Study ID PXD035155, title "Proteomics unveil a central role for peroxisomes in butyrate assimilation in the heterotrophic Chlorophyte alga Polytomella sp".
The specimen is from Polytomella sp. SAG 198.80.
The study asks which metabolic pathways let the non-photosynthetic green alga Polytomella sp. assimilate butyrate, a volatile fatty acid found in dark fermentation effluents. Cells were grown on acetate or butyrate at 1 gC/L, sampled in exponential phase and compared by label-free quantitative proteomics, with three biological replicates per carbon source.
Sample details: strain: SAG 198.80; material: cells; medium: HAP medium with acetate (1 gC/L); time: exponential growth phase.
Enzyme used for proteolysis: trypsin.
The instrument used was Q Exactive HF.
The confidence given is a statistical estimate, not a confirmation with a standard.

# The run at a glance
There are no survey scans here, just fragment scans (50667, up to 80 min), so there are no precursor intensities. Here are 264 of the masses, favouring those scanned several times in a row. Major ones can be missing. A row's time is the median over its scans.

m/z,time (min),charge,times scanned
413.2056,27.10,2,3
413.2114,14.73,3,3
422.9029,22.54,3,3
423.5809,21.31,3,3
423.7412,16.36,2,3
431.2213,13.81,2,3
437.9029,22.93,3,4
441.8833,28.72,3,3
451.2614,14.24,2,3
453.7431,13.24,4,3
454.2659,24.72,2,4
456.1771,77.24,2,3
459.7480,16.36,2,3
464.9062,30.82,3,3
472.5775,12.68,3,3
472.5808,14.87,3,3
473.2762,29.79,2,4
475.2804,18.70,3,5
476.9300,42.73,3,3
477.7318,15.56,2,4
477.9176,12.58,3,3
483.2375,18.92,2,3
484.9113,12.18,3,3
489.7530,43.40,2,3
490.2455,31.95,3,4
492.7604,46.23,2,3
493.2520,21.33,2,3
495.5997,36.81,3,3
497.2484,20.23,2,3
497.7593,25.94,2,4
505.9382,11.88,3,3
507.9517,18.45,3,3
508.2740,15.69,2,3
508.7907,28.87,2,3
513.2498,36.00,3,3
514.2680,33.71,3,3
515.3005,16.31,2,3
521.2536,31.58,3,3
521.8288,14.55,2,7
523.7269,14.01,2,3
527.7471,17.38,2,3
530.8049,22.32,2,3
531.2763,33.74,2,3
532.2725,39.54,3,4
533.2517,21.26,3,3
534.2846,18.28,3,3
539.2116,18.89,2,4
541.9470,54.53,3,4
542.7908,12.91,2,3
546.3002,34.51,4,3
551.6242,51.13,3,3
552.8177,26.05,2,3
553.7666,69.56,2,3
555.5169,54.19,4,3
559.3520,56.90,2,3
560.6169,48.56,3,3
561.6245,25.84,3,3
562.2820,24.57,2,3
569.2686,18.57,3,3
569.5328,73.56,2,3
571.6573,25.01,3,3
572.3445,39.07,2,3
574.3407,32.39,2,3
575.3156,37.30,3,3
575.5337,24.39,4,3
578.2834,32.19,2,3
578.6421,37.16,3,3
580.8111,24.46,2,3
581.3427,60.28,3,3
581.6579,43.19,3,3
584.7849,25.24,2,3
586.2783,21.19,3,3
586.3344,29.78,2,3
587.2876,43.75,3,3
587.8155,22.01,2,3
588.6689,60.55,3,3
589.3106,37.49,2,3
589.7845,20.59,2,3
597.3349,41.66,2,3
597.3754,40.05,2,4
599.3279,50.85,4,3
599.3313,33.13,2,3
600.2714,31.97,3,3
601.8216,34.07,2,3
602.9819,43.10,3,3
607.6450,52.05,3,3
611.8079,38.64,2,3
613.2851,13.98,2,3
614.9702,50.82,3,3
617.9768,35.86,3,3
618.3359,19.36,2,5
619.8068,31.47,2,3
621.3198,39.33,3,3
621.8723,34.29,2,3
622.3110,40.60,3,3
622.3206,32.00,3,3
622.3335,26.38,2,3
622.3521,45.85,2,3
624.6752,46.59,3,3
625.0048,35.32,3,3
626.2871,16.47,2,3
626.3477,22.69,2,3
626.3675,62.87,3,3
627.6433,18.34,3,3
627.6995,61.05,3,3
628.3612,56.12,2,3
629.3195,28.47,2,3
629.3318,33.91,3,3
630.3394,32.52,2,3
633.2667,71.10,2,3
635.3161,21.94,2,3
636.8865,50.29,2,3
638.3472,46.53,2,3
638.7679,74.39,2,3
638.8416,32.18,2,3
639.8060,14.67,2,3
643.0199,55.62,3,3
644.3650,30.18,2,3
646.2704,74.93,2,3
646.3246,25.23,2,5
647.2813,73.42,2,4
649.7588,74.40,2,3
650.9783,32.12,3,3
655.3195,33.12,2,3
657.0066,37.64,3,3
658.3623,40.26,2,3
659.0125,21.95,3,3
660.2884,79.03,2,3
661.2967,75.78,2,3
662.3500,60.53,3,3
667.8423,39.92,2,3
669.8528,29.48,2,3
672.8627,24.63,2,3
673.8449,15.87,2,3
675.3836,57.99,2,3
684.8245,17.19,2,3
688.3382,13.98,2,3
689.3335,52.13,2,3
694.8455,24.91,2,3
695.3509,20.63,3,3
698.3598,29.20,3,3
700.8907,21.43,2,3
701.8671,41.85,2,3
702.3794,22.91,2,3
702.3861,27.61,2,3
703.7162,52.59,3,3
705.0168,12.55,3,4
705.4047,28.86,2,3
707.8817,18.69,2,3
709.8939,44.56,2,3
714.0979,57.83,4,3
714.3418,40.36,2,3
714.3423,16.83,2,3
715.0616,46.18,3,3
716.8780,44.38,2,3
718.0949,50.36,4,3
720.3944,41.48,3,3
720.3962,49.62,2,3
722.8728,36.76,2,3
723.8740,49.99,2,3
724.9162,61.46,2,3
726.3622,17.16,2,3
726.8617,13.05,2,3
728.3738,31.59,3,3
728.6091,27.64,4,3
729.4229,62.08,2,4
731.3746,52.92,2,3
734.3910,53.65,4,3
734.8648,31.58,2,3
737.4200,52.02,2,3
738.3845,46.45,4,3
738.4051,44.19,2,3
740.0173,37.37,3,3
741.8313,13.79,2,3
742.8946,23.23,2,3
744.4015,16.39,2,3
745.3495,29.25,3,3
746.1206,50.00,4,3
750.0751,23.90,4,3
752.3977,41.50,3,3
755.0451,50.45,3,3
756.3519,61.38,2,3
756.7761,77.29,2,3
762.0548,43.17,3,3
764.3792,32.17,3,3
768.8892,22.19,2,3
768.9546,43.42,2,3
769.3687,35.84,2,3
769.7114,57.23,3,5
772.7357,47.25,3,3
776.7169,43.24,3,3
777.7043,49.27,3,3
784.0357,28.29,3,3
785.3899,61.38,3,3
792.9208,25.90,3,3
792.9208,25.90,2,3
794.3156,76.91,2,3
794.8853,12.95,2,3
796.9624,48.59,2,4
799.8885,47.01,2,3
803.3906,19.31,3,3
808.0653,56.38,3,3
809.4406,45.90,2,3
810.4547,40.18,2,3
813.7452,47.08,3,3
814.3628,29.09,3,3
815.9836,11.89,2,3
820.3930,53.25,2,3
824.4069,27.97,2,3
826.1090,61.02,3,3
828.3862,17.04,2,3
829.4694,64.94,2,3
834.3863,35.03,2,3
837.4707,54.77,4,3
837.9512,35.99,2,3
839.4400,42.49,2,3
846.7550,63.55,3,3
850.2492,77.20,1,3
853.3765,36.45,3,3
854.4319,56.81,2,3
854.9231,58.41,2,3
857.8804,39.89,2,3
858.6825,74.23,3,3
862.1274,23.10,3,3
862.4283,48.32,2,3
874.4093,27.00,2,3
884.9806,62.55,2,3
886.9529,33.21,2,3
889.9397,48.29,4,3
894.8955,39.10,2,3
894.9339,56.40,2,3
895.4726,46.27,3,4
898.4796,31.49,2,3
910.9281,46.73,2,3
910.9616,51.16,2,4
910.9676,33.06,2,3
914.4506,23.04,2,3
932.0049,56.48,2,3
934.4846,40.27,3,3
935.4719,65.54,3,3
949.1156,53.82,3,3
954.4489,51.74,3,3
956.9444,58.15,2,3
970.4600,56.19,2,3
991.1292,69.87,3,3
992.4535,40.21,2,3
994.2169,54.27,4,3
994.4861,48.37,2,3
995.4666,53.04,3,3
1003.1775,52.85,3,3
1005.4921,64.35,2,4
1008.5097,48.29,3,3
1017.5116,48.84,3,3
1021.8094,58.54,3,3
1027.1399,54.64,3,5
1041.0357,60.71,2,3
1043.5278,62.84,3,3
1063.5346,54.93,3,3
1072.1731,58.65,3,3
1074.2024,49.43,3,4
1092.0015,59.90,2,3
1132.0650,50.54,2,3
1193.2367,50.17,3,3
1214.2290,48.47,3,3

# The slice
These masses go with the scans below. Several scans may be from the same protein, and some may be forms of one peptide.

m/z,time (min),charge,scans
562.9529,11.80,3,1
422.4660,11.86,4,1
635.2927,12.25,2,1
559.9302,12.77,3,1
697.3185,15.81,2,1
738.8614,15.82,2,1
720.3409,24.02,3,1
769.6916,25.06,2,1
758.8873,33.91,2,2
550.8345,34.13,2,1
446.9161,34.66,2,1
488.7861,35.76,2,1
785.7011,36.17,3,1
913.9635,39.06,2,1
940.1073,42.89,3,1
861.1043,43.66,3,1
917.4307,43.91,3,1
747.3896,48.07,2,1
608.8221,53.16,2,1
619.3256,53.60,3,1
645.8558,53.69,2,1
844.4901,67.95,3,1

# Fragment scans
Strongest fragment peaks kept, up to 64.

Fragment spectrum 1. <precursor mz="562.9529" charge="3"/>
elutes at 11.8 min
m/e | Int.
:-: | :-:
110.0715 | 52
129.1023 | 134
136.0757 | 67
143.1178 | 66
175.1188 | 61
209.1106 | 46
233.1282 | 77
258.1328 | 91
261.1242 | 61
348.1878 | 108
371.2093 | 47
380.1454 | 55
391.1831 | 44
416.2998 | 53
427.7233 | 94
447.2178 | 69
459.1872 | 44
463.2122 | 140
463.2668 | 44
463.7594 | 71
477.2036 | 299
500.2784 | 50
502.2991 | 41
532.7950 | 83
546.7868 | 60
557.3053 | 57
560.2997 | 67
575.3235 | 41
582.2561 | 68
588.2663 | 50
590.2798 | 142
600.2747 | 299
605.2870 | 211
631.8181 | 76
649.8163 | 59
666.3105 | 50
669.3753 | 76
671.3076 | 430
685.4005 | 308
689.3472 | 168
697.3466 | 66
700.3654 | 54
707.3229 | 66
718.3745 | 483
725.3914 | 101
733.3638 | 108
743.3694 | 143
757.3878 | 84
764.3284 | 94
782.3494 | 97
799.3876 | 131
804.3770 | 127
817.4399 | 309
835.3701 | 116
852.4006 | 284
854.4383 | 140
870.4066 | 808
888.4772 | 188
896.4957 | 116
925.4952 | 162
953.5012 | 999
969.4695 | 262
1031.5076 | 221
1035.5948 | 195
Peptide: KPYTDLVAQAHN(deam)GSGK (confidence 0.98)
Protein: RNA helicase (PPAR00522_LOCUS22734, A0A7S0YU80, Polytomella parva)
Fragment matches: 348.1878 (y4), 463.2122 (y5), 600.2747 (y6), 671.3076 (y7), 870.4066 (y9), 969.4695 (y10), 649.8163 (y13^2+), 605.2870 (b5), 718.3745 (b6), 817.4399 (b7), 888.4772 (b8), 129.1023 (y1-18), 582.2561 (y6-18), 391.1831 (y8-18^2+), 371.2093 (b3-18), 588.2663 (b5-17), 700.3654 (b6-18), 233.1282 (int PY-28), 261.1242 (int PY), 380.1454 (int YTD), 590.2798 (int PYTDL), 689.3472 (int PYTDLV), 110.0715 (immonium H), 136.0757 (immonium Y)

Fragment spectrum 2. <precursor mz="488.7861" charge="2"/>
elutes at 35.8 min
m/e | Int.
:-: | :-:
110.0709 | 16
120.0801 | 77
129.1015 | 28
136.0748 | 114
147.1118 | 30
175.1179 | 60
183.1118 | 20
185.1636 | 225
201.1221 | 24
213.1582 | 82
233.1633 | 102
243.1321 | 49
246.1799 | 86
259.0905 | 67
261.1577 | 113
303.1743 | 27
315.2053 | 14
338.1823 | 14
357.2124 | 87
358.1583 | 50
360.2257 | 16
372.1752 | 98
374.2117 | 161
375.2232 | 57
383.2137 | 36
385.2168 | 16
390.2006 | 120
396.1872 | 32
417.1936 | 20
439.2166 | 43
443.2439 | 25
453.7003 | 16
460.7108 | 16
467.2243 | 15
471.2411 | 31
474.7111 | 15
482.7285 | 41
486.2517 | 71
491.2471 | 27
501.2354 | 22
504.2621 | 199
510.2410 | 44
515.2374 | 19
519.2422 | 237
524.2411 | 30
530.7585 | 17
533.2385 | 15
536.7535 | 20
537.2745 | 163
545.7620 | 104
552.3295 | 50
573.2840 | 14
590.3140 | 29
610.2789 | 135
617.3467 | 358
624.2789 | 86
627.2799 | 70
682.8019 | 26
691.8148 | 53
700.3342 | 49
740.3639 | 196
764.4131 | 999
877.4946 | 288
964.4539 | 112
Peptide: VLFLEEVK (confidence 0.99)
Protein: RNA helicase (PPAR00522_LOCUS22734, A0A7S0YU80, Polytomella parva)
Fragment matches: 147.1118 (y1), 246.1799 (y2), 375.2232 (y3), 504.2621 (y4), 617.3467 (y5), 764.4131 (y6), 877.4946 (y7), 213.1582 (b2), 360.2257 (b3), 129.1015 (y1-18), 357.2124 (y3-18), 486.2517 (y4-18), 185.1636 (a2), 233.1633 (int LF-28), 243.1321 (int LE), 259.0905 (int EE), 261.1577 (int LF), 358.1583 (int EEV), 372.1752 (int LEE), 390.2006 (int FLE), 471.2411 (int LEEV), 519.2422 (int FLEE), 120.0801 (immonium F)

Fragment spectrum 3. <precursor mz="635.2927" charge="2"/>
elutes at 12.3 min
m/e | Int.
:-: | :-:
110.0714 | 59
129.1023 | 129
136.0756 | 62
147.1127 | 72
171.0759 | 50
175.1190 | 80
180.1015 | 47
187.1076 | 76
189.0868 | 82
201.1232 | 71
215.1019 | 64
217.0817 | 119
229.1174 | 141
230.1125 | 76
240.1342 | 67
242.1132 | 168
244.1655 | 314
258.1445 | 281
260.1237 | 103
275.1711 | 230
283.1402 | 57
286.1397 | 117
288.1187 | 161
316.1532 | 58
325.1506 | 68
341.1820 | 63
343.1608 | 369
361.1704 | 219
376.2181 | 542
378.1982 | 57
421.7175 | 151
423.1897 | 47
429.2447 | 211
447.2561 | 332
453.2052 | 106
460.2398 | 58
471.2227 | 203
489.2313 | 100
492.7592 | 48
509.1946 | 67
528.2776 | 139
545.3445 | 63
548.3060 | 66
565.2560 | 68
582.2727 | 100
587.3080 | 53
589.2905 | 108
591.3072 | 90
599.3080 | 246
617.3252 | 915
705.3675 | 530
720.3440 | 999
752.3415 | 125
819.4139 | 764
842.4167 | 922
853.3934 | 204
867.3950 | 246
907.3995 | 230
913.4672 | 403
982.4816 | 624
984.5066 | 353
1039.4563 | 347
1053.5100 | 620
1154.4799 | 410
Peptide: SEAYVSC(cam)AQVR (confidence 0.99)
Protein: ACT domain-containing protein (PPAR00522_LOCUS14130, A0A6U0WSM7, Polytomella parva)
Fragment matches: 175.1190 (y1), 720.3440 (y6), 819.4139 (y7), 982.4816 (y8), 1053.5100 (y9), 217.0817 (b2), 288.1187 (b3), 189.0868 (a2), 260.1237 (a3), 136.0756 (immonium Y)

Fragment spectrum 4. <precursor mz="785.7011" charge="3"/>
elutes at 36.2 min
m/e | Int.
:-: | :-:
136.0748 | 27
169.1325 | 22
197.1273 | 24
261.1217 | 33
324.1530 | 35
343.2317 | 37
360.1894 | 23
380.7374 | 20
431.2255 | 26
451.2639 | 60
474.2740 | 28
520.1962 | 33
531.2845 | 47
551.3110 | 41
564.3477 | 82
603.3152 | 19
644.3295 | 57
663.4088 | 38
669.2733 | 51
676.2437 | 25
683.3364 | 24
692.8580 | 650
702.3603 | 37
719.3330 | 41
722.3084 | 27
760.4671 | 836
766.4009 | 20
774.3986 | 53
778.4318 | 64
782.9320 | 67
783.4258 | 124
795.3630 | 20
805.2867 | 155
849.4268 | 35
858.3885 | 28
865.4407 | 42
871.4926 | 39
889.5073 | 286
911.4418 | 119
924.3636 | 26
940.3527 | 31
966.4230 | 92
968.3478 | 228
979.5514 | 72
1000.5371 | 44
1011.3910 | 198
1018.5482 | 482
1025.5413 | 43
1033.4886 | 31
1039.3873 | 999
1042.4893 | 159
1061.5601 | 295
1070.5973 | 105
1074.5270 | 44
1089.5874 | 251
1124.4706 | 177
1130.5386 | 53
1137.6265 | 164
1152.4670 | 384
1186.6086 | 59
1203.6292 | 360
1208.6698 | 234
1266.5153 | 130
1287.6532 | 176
Peptide: no reliable match

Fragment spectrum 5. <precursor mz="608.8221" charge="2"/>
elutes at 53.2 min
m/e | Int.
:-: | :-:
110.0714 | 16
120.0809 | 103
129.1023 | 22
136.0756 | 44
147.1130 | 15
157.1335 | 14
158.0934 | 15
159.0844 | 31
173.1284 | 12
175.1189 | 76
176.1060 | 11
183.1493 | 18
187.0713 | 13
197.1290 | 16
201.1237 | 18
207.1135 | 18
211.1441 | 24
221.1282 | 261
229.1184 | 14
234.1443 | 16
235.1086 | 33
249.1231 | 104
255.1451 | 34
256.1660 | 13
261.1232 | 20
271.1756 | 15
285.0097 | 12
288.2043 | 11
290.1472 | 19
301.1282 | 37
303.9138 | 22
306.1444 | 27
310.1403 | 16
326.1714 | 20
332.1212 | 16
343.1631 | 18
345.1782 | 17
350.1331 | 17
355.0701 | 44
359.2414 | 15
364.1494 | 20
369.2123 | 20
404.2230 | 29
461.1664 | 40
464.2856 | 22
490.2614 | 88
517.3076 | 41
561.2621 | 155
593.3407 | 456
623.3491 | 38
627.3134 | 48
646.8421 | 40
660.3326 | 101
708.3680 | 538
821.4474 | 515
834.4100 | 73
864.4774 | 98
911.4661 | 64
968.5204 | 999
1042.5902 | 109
Peptide: TFFLDSFALR (confidence 0.99)
Protein: Flagellar associated protein (PPAR00522_LOCUS17436, A0A7S0YN34, Polytomella parva)
Fragment matches: 175.1189 (y1), 288.2043 (y2), 359.2414 (y3), 593.3407 (y5), 708.3680 (y6), 821.4474 (y7), 968.5204 (y8), 249.1231 (b2), 158.0934 (y1-17), 271.1756 (y2-17), 221.1282 (a2), 201.1237 (int LD-28), 207.1135 (int SF-28), 229.1184 (int LD), 235.1086 (int SF), 306.1444 (int SFA), 350.1331 (int DSF), 120.0809 (immonium F)

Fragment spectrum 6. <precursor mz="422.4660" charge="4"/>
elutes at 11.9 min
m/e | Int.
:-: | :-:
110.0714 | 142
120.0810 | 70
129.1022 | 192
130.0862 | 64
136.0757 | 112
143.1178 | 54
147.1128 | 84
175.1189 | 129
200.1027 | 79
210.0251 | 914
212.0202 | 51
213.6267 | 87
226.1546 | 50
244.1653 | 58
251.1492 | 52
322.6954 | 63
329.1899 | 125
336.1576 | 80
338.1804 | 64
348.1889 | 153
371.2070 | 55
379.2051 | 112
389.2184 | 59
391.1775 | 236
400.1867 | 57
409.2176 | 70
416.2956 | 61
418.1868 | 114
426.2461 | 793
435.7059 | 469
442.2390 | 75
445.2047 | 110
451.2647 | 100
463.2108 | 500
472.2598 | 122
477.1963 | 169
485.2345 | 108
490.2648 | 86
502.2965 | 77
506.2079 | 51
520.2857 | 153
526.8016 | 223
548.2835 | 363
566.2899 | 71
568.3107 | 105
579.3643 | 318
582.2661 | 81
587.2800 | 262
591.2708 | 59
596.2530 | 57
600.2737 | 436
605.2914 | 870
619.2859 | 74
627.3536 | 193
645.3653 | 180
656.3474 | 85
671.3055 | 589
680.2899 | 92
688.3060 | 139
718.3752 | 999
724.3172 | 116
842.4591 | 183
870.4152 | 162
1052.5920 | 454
The same neutral mass as scan 1, at another charge and at about the same time. Shared peaks include that scan's b5, b6, y4, y5, y6, y7 and y9.
Peptide: KPYTDLVAQAHN(deam)GSGK (confidence 0.99)
Protein: RNA helicase (PPAR00522_LOCUS22734, A0A7S0YU80, Polytomella parva)
Fragment matches: 147.1128 (y1), 348.1889 (y4), 463.2108 (y5), 600.2737 (y6), 671.3055 (y7), 336.1576 (y7^2+), 400.1867 (y8^2+), 870.4152 (y9), 435.7059 (y9^2+), 485.2345 (y10^2+), 226.1546 (b2), 389.2184 (b3), 490.2648 (b4), 605.2914 (b5), 718.3752 (b6), 129.1022 (y1-18), 130.0862 (y1-17), 445.2047 (y5-18), 582.2661 (y6-18), 391.1775 (y8-18^2+), 371.2070 (b3-18), 472.2598 (b4-18), 587.2800 (b5-18), 200.1027 (int AQ), 477.1963 (int PYTD), 110.0714 (immonium H), 136.0757 (immonium Y)

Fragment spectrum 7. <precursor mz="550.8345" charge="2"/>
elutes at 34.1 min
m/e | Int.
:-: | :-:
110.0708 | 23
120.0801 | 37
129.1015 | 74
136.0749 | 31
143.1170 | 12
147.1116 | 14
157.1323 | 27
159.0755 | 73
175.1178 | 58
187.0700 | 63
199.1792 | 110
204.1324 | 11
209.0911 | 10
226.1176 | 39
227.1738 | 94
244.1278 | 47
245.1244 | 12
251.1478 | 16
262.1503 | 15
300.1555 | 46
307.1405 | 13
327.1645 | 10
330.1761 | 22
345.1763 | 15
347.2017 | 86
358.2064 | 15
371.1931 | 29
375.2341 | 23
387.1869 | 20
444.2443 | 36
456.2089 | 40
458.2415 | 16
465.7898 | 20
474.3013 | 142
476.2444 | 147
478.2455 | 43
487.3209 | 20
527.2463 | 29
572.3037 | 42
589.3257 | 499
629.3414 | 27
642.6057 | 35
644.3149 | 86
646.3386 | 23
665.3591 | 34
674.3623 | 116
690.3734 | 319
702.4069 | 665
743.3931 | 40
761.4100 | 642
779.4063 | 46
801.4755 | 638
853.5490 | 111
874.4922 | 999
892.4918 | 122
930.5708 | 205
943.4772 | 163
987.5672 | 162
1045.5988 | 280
Peptide: ILIATDVLSR (confidence 0.99)
Protein: RNA helicase (PPAR00522_LOCUS22734, A0A7S0YU80, Polytomella parva)
Fragment matches: 175.1178 (y1), 262.1503 (y2), 375.2341 (y3), 474.3013 (y4), 589.3257 (y5), 690.3734 (y6), 761.4100 (y7), 874.4922 (y8), 227.1738 (b2), 245.1244 (y2-17), 358.2064 (y3-17), 572.3037 (y5-17), 743.3931 (y7-18), 199.1792 (a2), 387.1869 (int ATDV)

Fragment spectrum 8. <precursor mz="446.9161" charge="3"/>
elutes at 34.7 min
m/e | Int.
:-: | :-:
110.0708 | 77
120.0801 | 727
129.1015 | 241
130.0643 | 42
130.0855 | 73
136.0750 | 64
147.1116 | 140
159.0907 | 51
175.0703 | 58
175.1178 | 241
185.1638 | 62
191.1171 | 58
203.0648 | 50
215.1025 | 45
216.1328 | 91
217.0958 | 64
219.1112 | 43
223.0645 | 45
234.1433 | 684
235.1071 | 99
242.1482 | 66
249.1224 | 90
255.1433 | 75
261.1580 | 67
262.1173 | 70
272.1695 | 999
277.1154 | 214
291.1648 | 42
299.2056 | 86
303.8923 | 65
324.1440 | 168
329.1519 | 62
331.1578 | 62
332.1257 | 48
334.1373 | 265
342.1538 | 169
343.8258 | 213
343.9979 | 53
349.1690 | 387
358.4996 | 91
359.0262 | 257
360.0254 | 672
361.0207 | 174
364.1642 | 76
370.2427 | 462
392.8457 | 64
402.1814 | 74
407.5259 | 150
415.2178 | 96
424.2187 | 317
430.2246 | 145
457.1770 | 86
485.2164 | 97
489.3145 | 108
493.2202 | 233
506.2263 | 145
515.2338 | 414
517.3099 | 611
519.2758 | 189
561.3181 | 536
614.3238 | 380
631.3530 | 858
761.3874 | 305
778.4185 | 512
Peptide: KGIAFNFIVDSK (confidence 0.99)
Protein: RNA helicase (PPAR00522_LOCUS22734, A0A7S0YU80, Polytomella parva)
Fragment matches: 147.1116 (y1), 234.1433 (y2), 349.1690 (y3), 561.3181 (y5), 299.2056 (b3), 370.2427 (b4), 517.3099 (b5), 631.3530 (b6), 778.4185 (b7), 129.1015 (y1-18), 130.0855 (y1-17), 216.1328 (y2-18), 331.1578 (y3-18), 430.2246 (y4-18), 614.3238 (b6-17), 761.3874 (b7-17), 489.3145 (a5), 175.0703 (int DS-28), 191.1171 (int AF-28), 203.0648 (int DS), 215.1025 (int VD), 219.1112 (int AF), 242.1482 (int GIA), 261.1580 (int FI), 262.1173 (int FN), 415.2178 (int IVDS), 120.0801 (immonium F)

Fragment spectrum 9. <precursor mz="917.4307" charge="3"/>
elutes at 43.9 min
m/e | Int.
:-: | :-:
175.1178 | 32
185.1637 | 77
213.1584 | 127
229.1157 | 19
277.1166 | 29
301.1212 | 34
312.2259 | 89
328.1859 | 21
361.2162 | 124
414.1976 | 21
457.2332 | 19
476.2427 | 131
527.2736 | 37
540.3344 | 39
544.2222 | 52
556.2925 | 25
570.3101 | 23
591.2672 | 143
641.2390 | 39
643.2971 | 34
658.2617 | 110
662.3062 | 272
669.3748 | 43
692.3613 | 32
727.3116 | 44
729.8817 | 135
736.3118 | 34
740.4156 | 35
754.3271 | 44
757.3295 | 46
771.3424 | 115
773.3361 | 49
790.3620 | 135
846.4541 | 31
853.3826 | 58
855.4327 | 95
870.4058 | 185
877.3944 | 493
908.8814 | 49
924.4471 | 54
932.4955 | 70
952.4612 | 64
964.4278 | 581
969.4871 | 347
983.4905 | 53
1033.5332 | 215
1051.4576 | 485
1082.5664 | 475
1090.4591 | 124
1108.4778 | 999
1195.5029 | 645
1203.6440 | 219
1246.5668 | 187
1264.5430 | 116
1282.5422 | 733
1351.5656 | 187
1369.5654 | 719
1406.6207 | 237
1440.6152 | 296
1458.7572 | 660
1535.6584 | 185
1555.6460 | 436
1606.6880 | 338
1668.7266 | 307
Peptide: VIVLDEADNILDASSSGSSSQADDSVR (confidence 0.99)
Protein: RNA helicase (PPAR00522_LOCUS22734, A0A7S0YU80, Polytomella parva)
Fragment matches: 175.1178 (y1), 361.2162 (y3), 476.2427 (y4), 591.2672 (y5), 662.3062 (y6), 790.3620 (y7), 877.3944 (y8), 964.4278 (y9), 1051.4576 (y10), 1108.4778 (y11), 1195.5029 (y12), 1282.5422 (y13), 1369.5654 (y14), 1440.6152 (y15), 1555.6460 (y16), 1668.7266 (y17), 213.1584 (b2), 312.2259 (b3), 540.3344 (b5), 669.3748 (b6), 740.4156 (b7), 855.4327 (b8), 969.4871 (b9), 1082.5664 (b10), 773.3361 (y7-17), 1090.4591 (y11-18), 1264.5430 (y13-18), 1351.5656 (y14-18), 952.4612 (b9-17), 185.1637 (a2), 229.1157 (int LD), 328.1859 (int VLD), 414.1976 (int ADNI)

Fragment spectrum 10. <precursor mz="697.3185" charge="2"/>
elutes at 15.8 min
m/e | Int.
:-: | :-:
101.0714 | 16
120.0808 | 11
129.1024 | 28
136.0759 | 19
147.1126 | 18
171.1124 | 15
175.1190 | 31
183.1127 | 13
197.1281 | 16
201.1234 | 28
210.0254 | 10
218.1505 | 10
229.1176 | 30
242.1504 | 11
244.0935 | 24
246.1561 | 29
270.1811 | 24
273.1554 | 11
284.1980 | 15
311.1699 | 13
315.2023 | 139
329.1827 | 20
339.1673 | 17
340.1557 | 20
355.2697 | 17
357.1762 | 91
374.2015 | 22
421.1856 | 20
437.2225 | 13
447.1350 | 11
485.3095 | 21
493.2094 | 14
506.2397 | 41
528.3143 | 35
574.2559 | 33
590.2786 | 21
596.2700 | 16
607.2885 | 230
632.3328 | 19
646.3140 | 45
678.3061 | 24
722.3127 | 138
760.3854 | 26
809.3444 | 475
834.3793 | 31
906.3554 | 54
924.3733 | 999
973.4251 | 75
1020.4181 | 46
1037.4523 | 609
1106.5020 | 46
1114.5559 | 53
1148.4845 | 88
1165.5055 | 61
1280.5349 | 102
Peptide: LDQLDSDTMEAR (confidence 0.99)
Protein: ABC transporter domain-containing protein (PPAR00522_LOCUS21, A0A7S0UIB1, Polytomella parva)
Fragment matches: 175.1190 (y1), 246.1561 (y2), 506.2397 (y4), 607.2885 (y5), 722.3127 (y6), 809.3444 (y7), 924.3733 (y8), 1037.4523 (y9), 1165.5055 (y10), 1280.5349 (y11), 229.1176 (b2), 357.1762 (b3), 1148.4845 (b10), 906.3554 (y8-18), 1020.4181 (y9-17), 574.2559 (y10-18^2+), 339.1673 (b3-18), 201.1234 (a2), 329.1827 (a3), 242.1504 (int QL), 244.0935 (int DQ), 101.0714 (immonium Q)

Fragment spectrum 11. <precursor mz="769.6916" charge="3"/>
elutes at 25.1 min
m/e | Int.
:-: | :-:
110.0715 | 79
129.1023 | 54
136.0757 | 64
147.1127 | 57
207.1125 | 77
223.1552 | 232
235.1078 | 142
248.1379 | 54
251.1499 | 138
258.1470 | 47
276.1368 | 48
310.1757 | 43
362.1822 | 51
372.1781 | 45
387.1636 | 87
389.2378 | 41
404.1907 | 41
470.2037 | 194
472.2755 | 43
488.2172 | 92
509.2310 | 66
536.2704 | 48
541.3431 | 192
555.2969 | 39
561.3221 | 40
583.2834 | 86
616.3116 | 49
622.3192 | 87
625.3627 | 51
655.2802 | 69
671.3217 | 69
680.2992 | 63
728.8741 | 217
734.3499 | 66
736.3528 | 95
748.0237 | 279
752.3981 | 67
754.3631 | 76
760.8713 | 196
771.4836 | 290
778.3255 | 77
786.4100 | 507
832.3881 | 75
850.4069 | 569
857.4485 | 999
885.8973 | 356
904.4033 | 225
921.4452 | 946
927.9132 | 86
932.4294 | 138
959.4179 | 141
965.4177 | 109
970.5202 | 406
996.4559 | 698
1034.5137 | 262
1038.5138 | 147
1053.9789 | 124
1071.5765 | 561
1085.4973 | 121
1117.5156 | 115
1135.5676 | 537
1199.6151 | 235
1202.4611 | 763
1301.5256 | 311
Peptide: HIEEINAGETERFEDM(ox)LEK selected as M+1 (confidence 0.90)
Protein: RNA helicase (PPAR00522_LOCUS22734, A0A7S0YU80, Polytomella parva)
Fragment matches: 147.1127 (y1), 389.2378 (y3), 536.2704 (y4), 251.1499 (b2), 509.2310 (b4), 622.3192 (b5), 736.3528 (b6), 885.8973 (b15^2+), 959.4179 (b16^2+), 129.1023 (y1-18), 258.1470 (y2-18), 472.2755 (y4-64), 362.1822 (b3-18), 223.1552 (a2), 748.0237 (parent-64^3+), 110.0715 (immonium H)

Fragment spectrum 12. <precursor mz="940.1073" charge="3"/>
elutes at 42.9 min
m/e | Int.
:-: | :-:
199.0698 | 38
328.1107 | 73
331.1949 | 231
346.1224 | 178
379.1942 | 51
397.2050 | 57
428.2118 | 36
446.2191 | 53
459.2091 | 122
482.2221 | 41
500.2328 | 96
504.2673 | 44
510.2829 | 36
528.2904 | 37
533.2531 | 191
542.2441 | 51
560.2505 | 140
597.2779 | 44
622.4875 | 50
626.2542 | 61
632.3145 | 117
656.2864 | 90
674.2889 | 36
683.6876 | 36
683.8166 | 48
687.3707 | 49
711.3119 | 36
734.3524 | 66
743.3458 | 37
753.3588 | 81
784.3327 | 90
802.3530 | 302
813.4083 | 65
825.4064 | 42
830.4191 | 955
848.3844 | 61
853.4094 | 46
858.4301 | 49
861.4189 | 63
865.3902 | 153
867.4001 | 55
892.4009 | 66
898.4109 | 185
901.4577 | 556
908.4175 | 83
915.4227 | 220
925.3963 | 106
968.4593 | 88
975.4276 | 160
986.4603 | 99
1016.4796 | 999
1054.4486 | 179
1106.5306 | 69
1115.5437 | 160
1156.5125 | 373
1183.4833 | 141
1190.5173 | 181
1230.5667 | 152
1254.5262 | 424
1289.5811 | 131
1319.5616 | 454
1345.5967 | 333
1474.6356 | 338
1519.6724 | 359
Peptide: (ac)-SSELTNQLASATVEDDVDAPTVSDPSK (confidence 0.99)
Protein: RNA helicase (PPAR00522_LOCUS22734, A0A7S0YU80, Polytomella parva)
Fragment matches: 331.1949 (y3), 446.2191 (y4), 533.2531 (y5), 632.3145 (y6), 830.4191 (y8), 901.4577 (y9), 1016.4796 (y10), 1115.5437 (y11), 1230.5667 (y12), 1345.5967 (y13), 1474.6356 (y14), 346.1224 (b3), 459.2091 (b4), 560.2505 (b5), 674.2889 (b6), 802.3530 (b7), 915.4227 (b8), 986.4603 (b9), 428.2118 (y4-18), 813.4083 (y8-17), 500.2328 (y10-17^2+), 908.4175 (y18-17^2+), 199.0698 (b2-18), 328.1107 (b3-18), 542.2441 (b5-18), 656.2864 (b6-18), 784.3327 (b7-18), 898.4109 (b8-17), 968.4593 (b9-18), 597.2779 (int PTVSDP)
Further peaks fit a co-eluting peptide: STGISLYYQMTEEDLK, 2+, precursor 939.44. Ions: 734.3524 (y6), 865.3902 (y7), 1156.5125 (y9), 1319.5616 (y10)

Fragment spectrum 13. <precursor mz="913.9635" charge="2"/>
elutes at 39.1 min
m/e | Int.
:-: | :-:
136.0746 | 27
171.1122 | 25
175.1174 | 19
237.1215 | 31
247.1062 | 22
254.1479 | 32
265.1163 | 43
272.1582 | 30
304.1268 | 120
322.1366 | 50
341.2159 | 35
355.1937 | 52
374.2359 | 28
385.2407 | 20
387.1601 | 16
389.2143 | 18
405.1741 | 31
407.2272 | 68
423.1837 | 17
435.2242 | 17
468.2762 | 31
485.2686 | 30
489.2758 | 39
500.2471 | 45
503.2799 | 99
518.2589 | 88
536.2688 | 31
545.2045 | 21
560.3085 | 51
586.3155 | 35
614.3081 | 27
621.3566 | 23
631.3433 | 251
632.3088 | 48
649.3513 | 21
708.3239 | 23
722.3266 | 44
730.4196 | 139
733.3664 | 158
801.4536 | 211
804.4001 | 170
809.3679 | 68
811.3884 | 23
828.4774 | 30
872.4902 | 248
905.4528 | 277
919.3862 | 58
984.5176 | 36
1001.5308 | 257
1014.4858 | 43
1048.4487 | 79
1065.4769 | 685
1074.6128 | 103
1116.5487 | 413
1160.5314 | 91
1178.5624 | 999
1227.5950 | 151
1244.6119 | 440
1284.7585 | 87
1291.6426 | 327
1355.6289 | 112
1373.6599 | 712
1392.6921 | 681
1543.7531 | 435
Peptide: YTGITILC(cam)TATEENIK (confidence 0.99)
Protein: RNA helicase (PPAR00522_LOCUS22734, A0A7S0YU80, Polytomella parva)
Fragment matches: 374.2359 (y3), 503.2799 (y4), 733.3664 (y6), 804.4001 (y7), 905.4528 (y8), 1065.4769 (y9), 1178.5624 (y10), 1291.6426 (y11), 1392.6921 (y12), 265.1163 (b2), 322.1366 (b3), 435.2242 (b4), 536.2688 (b5), 649.3513 (b6), 485.2686 (y4-18), 614.3081 (y5-18), 1048.4487 (y9-17), 247.1062 (b2-18), 304.1268 (b3-18), 518.2589 (b5-18), 631.3433 (b6-18), 237.1215 (a2), 407.2272 (a4), 621.3566 (a6), 171.1122 (int GI), 254.1479 (int TGI-18), 272.1582 (int TGI), 385.2407 (int GITI), 136.0746 (immonium Y)

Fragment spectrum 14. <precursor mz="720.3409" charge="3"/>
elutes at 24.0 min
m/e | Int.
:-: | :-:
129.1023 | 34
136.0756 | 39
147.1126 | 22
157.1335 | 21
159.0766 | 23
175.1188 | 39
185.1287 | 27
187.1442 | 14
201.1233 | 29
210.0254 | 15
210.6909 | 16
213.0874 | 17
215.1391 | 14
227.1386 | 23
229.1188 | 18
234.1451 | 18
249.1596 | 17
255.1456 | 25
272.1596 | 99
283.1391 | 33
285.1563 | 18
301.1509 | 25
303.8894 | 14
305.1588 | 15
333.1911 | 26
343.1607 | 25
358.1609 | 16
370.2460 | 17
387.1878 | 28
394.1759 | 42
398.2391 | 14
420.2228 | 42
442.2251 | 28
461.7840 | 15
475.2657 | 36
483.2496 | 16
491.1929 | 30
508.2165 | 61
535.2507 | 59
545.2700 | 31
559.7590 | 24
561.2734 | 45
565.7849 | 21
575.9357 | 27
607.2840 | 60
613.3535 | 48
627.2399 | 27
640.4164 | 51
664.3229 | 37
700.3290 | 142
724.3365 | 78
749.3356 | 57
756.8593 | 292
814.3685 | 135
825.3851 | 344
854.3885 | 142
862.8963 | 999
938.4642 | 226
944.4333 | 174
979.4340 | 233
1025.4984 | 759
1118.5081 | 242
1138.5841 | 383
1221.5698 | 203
Peptide: SALYPDLYDRTEQVNC(cam)SK (confidence 0.99)
Protein: Large ribosomal subunit protein mL45 (PPAR00522_LOCUS14007, A0A7S0YJB0, Polytomella parva)
Fragment matches: 147.1126 (y1), 234.1451 (y2), 394.1759 (y3), 508.2165 (y4), 607.2840 (y5), 561.2734 (y9^2+), 700.3290 (y11^2+), 756.8593 (y12^2+), 814.3685 (y13^2+), 862.8963 (y14^2+), 944.4333 (y15^2+), 159.0766 (b2), 272.1596 (b3), 129.1023 (y1-18), 491.1929 (y4-17), 854.3885 (y14-17^2+), 136.0756 (immonium Y)
Further peaks fit a co-eluting peptide: GGSVISLTYNASNR, 2+, precursor 719.87. Ions: 175.1188 (y1), 301.1509 (b4), 724.3365 (y6), 825.3851 (y7), 938.4642 (y8), 1025.4984 (y9), 1138.5841 (y10)

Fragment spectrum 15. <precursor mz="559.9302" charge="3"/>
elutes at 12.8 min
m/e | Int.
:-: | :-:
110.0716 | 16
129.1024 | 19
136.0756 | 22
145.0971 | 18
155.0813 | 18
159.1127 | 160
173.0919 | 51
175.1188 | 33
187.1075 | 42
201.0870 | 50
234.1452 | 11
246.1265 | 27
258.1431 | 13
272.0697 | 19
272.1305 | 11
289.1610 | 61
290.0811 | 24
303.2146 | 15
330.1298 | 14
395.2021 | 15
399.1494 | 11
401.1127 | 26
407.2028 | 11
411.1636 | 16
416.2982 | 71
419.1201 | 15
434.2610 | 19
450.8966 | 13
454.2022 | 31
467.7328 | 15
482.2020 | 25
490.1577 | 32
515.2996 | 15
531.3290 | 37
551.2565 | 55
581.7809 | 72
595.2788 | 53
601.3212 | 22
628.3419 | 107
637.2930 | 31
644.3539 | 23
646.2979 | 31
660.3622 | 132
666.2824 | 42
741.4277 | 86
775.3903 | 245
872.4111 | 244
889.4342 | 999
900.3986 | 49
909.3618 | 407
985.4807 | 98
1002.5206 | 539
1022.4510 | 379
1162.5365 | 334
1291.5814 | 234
Peptide: no confident match

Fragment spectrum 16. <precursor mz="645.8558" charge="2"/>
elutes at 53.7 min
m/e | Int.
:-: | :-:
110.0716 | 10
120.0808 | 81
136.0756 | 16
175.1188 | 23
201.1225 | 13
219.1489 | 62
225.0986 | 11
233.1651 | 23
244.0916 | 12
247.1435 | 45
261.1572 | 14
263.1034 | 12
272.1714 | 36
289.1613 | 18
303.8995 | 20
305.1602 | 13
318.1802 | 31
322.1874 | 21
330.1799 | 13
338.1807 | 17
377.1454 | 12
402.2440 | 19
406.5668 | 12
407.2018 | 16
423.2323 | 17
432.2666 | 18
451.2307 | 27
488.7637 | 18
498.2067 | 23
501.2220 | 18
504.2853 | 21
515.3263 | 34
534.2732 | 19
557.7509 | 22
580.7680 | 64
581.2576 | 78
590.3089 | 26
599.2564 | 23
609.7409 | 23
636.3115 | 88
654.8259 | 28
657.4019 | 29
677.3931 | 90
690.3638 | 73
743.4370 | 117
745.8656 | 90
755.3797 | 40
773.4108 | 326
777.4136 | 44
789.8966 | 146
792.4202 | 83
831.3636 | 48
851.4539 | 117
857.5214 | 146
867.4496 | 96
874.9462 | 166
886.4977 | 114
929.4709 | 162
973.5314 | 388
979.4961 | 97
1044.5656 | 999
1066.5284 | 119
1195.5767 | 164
Peptide: VFASLEELLGGR (confidence 0.99)
Protein: ACT domain-containing protein (PPAR00522_LOCUS14130, A0A6U0WSM7, Polytomella parva)
Fragment matches: 175.1188 (y1), 289.1613 (y3), 402.2440 (y4), 515.3263 (y5), 773.4108 (y7), 886.4977 (y8), 973.5314 (y9), 1044.5656 (y10), 247.1435 (b2), 318.1802 (b3), 219.1489 (a2), 201.1225 (int SL), 120.0808 (immonium F)

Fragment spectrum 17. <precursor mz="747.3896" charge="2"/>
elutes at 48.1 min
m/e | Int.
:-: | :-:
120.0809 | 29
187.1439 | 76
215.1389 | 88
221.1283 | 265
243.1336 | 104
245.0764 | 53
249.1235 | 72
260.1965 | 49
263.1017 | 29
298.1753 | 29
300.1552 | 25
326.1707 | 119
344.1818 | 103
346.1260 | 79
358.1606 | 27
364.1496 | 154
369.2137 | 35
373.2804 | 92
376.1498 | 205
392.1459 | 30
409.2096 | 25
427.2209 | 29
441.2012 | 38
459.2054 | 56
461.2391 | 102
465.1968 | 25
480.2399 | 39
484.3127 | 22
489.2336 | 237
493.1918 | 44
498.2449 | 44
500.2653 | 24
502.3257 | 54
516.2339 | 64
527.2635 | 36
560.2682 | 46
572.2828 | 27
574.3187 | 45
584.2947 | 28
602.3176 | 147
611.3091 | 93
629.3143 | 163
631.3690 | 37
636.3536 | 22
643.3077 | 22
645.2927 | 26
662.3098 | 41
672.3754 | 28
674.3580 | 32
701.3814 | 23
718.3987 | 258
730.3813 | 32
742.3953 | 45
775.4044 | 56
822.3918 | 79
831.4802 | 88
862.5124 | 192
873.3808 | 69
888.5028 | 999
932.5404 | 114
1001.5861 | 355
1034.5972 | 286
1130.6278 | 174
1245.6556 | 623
Peptide: TFDELGLSEELLK (confidence 0.99)
Protein: RNA helicase (PPAR00522_LOCUS22734, A0A7S0YU80, Polytomella parva)
Fragment matches: 260.1965 (y2), 373.2804 (y3), 502.3257 (y4), 631.3690 (y5), 718.3987 (y6), 831.4802 (y7), 888.5028 (y8), 1001.5861 (y9), 1130.6278 (y10), 1245.6556 (y11), 249.1235 (b2), 364.1496 (b3), 493.1918 (b4), 484.3127 (y4-18), 645.2927 (b6-18), 221.1283 (a2), 465.1968 (a4), 215.1389 (int EL-28), 243.1336 (int EL), 245.0764 (int DE), 263.1017 (int FD), 300.1552 (int ELG), 346.1260 (int SEE), 358.1606 (int DEL), 392.1459 (int FDE), 459.2054 (int LSEE), 120.0809 (immonium F)

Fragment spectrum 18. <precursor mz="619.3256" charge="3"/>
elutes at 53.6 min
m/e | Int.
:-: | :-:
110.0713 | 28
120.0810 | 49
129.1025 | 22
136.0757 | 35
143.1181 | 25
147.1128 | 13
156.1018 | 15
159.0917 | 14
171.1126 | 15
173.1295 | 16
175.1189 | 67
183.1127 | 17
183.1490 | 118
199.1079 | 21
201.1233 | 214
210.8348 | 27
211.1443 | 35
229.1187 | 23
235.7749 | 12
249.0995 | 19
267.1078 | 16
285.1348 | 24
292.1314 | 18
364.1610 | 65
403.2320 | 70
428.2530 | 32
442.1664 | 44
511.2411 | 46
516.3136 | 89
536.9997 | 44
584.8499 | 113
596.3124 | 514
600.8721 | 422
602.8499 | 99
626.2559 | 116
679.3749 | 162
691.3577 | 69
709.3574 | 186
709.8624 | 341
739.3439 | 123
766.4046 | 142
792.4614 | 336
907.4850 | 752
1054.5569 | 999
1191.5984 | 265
Peptide: DIPIPEHFDIYLLDR (confidence 0.99)
Protein: ABC transporter domain-containing protein (PPAR00522_LOCUS21, A0A7S0UIB1, Polytomella parva)
Fragment matches: 175.1189 (y1), 403.2320 (y3), 516.3136 (y4), 679.3749 (y5), 792.4614 (y6), 907.4850 (y7), 1054.5569 (y8), 596.3124 (y9^2+), 709.3574 (y11^2+), 229.1187 (b2), 201.1233 (a2), 183.1490 (int IP-28), 211.1443 (int IP), 249.0995 (int EH-18), 267.1078 (int EH), 285.1348 (int HF), 364.1610 (int PEH), 626.2559 (int PEHFD), 739.3439 (int PEHFDI), 110.0713 (immonium H), 120.0810 (immonium F), 136.0757 (immonium Y)

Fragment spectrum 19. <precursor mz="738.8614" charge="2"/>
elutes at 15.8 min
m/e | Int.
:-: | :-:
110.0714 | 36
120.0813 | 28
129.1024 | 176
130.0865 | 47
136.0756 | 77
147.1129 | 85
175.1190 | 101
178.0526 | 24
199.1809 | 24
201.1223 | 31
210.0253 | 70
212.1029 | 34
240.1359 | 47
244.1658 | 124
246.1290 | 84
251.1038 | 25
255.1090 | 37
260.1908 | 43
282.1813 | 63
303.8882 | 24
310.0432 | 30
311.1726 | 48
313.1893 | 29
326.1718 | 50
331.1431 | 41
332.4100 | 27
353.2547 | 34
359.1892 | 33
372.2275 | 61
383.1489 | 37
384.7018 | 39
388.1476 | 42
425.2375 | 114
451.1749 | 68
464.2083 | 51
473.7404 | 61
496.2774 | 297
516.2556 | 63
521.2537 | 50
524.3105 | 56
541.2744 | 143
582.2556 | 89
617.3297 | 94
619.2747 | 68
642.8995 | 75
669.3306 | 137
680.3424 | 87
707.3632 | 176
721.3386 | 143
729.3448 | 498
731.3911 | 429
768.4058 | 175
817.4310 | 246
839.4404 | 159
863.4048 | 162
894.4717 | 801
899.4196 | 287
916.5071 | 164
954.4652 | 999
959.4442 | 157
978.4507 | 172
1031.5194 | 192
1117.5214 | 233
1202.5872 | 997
Peptide: C(cam)LGNHYNSELLR selected as M+1 (confidence 0.98)
Protein: Large ribosomal subunit protein mL45 (PPAR00522_LOCUS14007, A0A7S0YJB0, Polytomella parva)
Fragment matches: 175.1190 (y1), 731.3911 (y6), 894.4717 (y7), 1031.5194 (y8), 1202.5872 (y10), 331.1431 (b3), 582.2556 (b5), 246.1290 (a2), 729.3448 (parent-18^2+), 110.0714 (immonium H), 136.0756 (immonium Y)

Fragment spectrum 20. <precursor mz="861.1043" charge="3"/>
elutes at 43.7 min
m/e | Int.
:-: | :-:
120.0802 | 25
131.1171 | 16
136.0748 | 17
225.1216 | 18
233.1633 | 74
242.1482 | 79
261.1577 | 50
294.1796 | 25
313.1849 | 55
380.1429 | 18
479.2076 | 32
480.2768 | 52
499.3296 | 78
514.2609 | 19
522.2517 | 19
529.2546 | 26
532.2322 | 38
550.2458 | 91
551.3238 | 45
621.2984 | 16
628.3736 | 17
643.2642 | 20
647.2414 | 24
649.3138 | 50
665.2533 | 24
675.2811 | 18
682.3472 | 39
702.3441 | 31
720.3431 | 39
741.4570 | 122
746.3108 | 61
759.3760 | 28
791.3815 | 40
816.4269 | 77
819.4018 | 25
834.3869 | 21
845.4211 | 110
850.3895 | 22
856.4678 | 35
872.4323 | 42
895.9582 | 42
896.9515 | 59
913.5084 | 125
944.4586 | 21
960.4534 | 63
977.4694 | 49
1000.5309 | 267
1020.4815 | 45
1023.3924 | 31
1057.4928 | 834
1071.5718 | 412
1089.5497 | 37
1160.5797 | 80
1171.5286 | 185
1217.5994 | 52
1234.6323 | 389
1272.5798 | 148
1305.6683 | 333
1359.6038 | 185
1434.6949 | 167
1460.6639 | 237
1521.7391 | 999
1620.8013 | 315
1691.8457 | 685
Peptide: LQAVDTYVAVSEAYASGDLEPVRK (confidence 0.99)
Protein: Large ribosomal subunit protein mL45 (PPAR00522_LOCUS14007, A0A7S0YJB0, Polytomella parva)
Fragment matches: 499.3296 (y4), 628.3736 (y5), 741.4570 (y6), 913.5084 (y8), 1000.5309 (y9), 1071.5718 (y10), 1234.6323 (y11), 1305.6683 (y12), 1434.6949 (y13), 1521.7391 (y14), 1620.8013 (y15), 1691.8457 (y16), 895.9582 (y17^2+), 242.1482 (b2), 313.1849 (b3), 791.3815 (b7), 1217.5994 (y11-17), 225.1216 (b2-17), 872.4323 (b8-18), 944.4586 (b9-17), 380.1429 (int DTY), 479.2076 (int VDTY), 136.0748 (immonium Y)
Further peaks fit a co-eluting peptide: FLTSTNPDYMASVFK, 2+, precursor 860.91. Ions: 261.1577 (b2), 294.1796 (y2), 480.2768 (y4), 845.4211 (y7), 1057.4928 (y9), 1171.5286 (y10), 1272.5798 (y11), 1460.6639 (y13)

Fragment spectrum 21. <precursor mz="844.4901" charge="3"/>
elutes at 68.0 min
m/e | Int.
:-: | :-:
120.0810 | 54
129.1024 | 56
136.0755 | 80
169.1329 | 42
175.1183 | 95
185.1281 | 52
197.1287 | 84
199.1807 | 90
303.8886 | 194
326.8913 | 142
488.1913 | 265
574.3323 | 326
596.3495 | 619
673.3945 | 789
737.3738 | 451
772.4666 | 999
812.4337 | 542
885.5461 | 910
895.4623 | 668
Peptide: LLDDRNPAPVLIDTLLVVSQLAR (confidence 0.90)
Protein: non-specific serine/threonine protein kinase (PPAR00522_LOCUS18209, A0A7S0YP90, Polytomella parva)
Fragment matches: 175.1183 (y1), 574.3323 (y5), 673.3945 (y6), 772.4666 (y7), 885.5461 (y8), 895.4623 (b8), 199.1807 (a2), 169.1329 (int PV-28), 185.1281 (int LA), 197.1287 (int PV)

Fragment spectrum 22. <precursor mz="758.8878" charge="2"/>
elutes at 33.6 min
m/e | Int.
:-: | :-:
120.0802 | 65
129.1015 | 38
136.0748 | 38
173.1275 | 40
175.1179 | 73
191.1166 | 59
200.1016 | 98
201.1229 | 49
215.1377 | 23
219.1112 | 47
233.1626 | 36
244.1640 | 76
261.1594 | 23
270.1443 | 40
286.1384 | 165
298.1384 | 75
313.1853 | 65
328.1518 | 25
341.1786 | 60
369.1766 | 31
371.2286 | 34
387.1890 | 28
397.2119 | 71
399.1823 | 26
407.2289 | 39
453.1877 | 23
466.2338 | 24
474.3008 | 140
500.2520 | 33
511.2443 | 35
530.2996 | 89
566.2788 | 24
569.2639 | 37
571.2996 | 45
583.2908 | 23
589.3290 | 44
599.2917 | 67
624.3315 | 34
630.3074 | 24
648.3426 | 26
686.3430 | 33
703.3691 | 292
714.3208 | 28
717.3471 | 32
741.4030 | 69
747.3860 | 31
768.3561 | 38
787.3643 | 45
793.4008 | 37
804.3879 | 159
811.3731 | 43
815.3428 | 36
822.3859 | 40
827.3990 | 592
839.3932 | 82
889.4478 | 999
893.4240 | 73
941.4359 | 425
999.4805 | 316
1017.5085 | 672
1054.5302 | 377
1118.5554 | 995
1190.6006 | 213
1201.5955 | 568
Peptide: LGDLTQWNDTVVR (confidence 0.99)
Protein: Uncharacterized protein (PPAR00522_LOCUS11244, A0A7S0V1N6, Polytomella parva)
Fragment matches: 175.1179 (y1), 474.3008 (y4), 589.3290 (y5), 703.3691 (y6), 889.4478 (y7), 1017.5085 (y8), 1118.5554 (y9), 286.1384 (b3), 686.3430 (y6-17), 500.2520 (y8-18^2+), 173.1275 (int TV-28), 201.1229 (int TV), 215.1377 (int LT)

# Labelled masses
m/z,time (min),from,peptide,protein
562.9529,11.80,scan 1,KPYTDLVAQAHN(deam)GSGK,RNA helicase (A0A7S0YU80)
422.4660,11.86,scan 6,KPYTDLVAQAHN(deam)GSGK,RNA helicase (A0A7S0YU80)
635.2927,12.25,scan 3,SEAYVSC(cam)AQVR,ACT domain-containing protein (A0A6U0WSM7)
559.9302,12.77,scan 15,unassigned,-
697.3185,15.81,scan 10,LDQLDSDTMEAR,ABC transporter domain-containing protein (A0A7S0UIB1)
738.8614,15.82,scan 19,C(cam)LGNHYNSELLR selected as M+1,Large ribosomal subunit protein mL45 (A0A7S0YJB0)
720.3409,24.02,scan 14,SALYPDLYDRTEQVNC(cam)SK,Large ribosomal subunit protein mL45 (A0A7S0YJB0)
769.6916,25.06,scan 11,HIEEINAGETERFEDM(ox)LEK selected as M+1,RNA helicase (A0A7S0YU80)
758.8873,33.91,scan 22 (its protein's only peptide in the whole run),LGDLTQWNDTVVR,Uncharacterized protein (A0A7S0V1N6) (rests on one peptide)
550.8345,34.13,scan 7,ILIATDVLSR,RNA helicase (A0A7S0YU80)
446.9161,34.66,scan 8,KGIAFNFIVDSK,RNA helicase (A0A7S0YU80)
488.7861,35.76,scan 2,VLFLEEVK,RNA helicase (A0A7S0YU80)
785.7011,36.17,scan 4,unassigned,-
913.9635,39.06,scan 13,YTGITILC(cam)TATEENIK,RNA helicase (A0A7S0YU80)
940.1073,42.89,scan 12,(ac)-SSELTNQLASATVEDDVDAPTVSDPSK,RNA helicase (A0A7S0YU80)
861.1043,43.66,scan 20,LQAVDTYVAVSEAYASGDLEPVRK,Large ribosomal subunit protein mL45 (A0A7S0YJB0)
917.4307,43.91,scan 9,VIVLDEADNILDASSSGSSSQADDSVR,RNA helicase (A0A7S0YU80)
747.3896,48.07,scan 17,TFDELGLSEELLK,RNA helicase (A0A7S0YU80)
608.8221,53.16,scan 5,TFFLDSFALR,Flagellar associated protein (A0A7S0YN34)
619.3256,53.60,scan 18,DIPIPEHFDIYLLDR,ABC transporter domain-containing protein (A0A7S0UIB1)
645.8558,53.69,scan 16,VFASLEELLGGR,ACT domain-containing protein (A0A6U0WSM7)
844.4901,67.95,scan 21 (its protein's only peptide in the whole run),LLDDRNPAPVLIDTLLVVSQLAR,non-specific serine/threonine protein kinase (A0A7S0YP90) (rests on one peptide)

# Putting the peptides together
- Scans 1, 2, 6, 7, 8, 9, 11, 12, 13 and 17: 9 peptides of RNA helicase (PPAR00522_LOCUS22734, A0A7S0YU80, Polytomella parva). These scans cover residues 2-28, 45-57, 82-97, 141-156, 179-213, 347-356, 397-408 and 423-441 of its 451 residues.
- Scans 3 and 16: 2 peptides of ACT domain-containing protein (PPAR00522_LOCUS14130, A0A6U0WSM7, Polytomella parva). These scans cover residues 215-237 of its 312 residues.
- Scans 10 and 18: 2 peptides of ABC transporter domain-containing protein (PPAR00522_LOCUS21, A0A7S0UIB1, Polytomella parva). These scans cover residues 122-136 and 186-197 of its 389 residues.
- Scans 14, 19 and 20: 3 peptides of Large ribosomal subunit protein mL45 (PPAR00522_LOCUS14007, A0A7S0YJB0, Polytomella parva). These scans cover residues 68-85 and 130-165 of its 308 residues.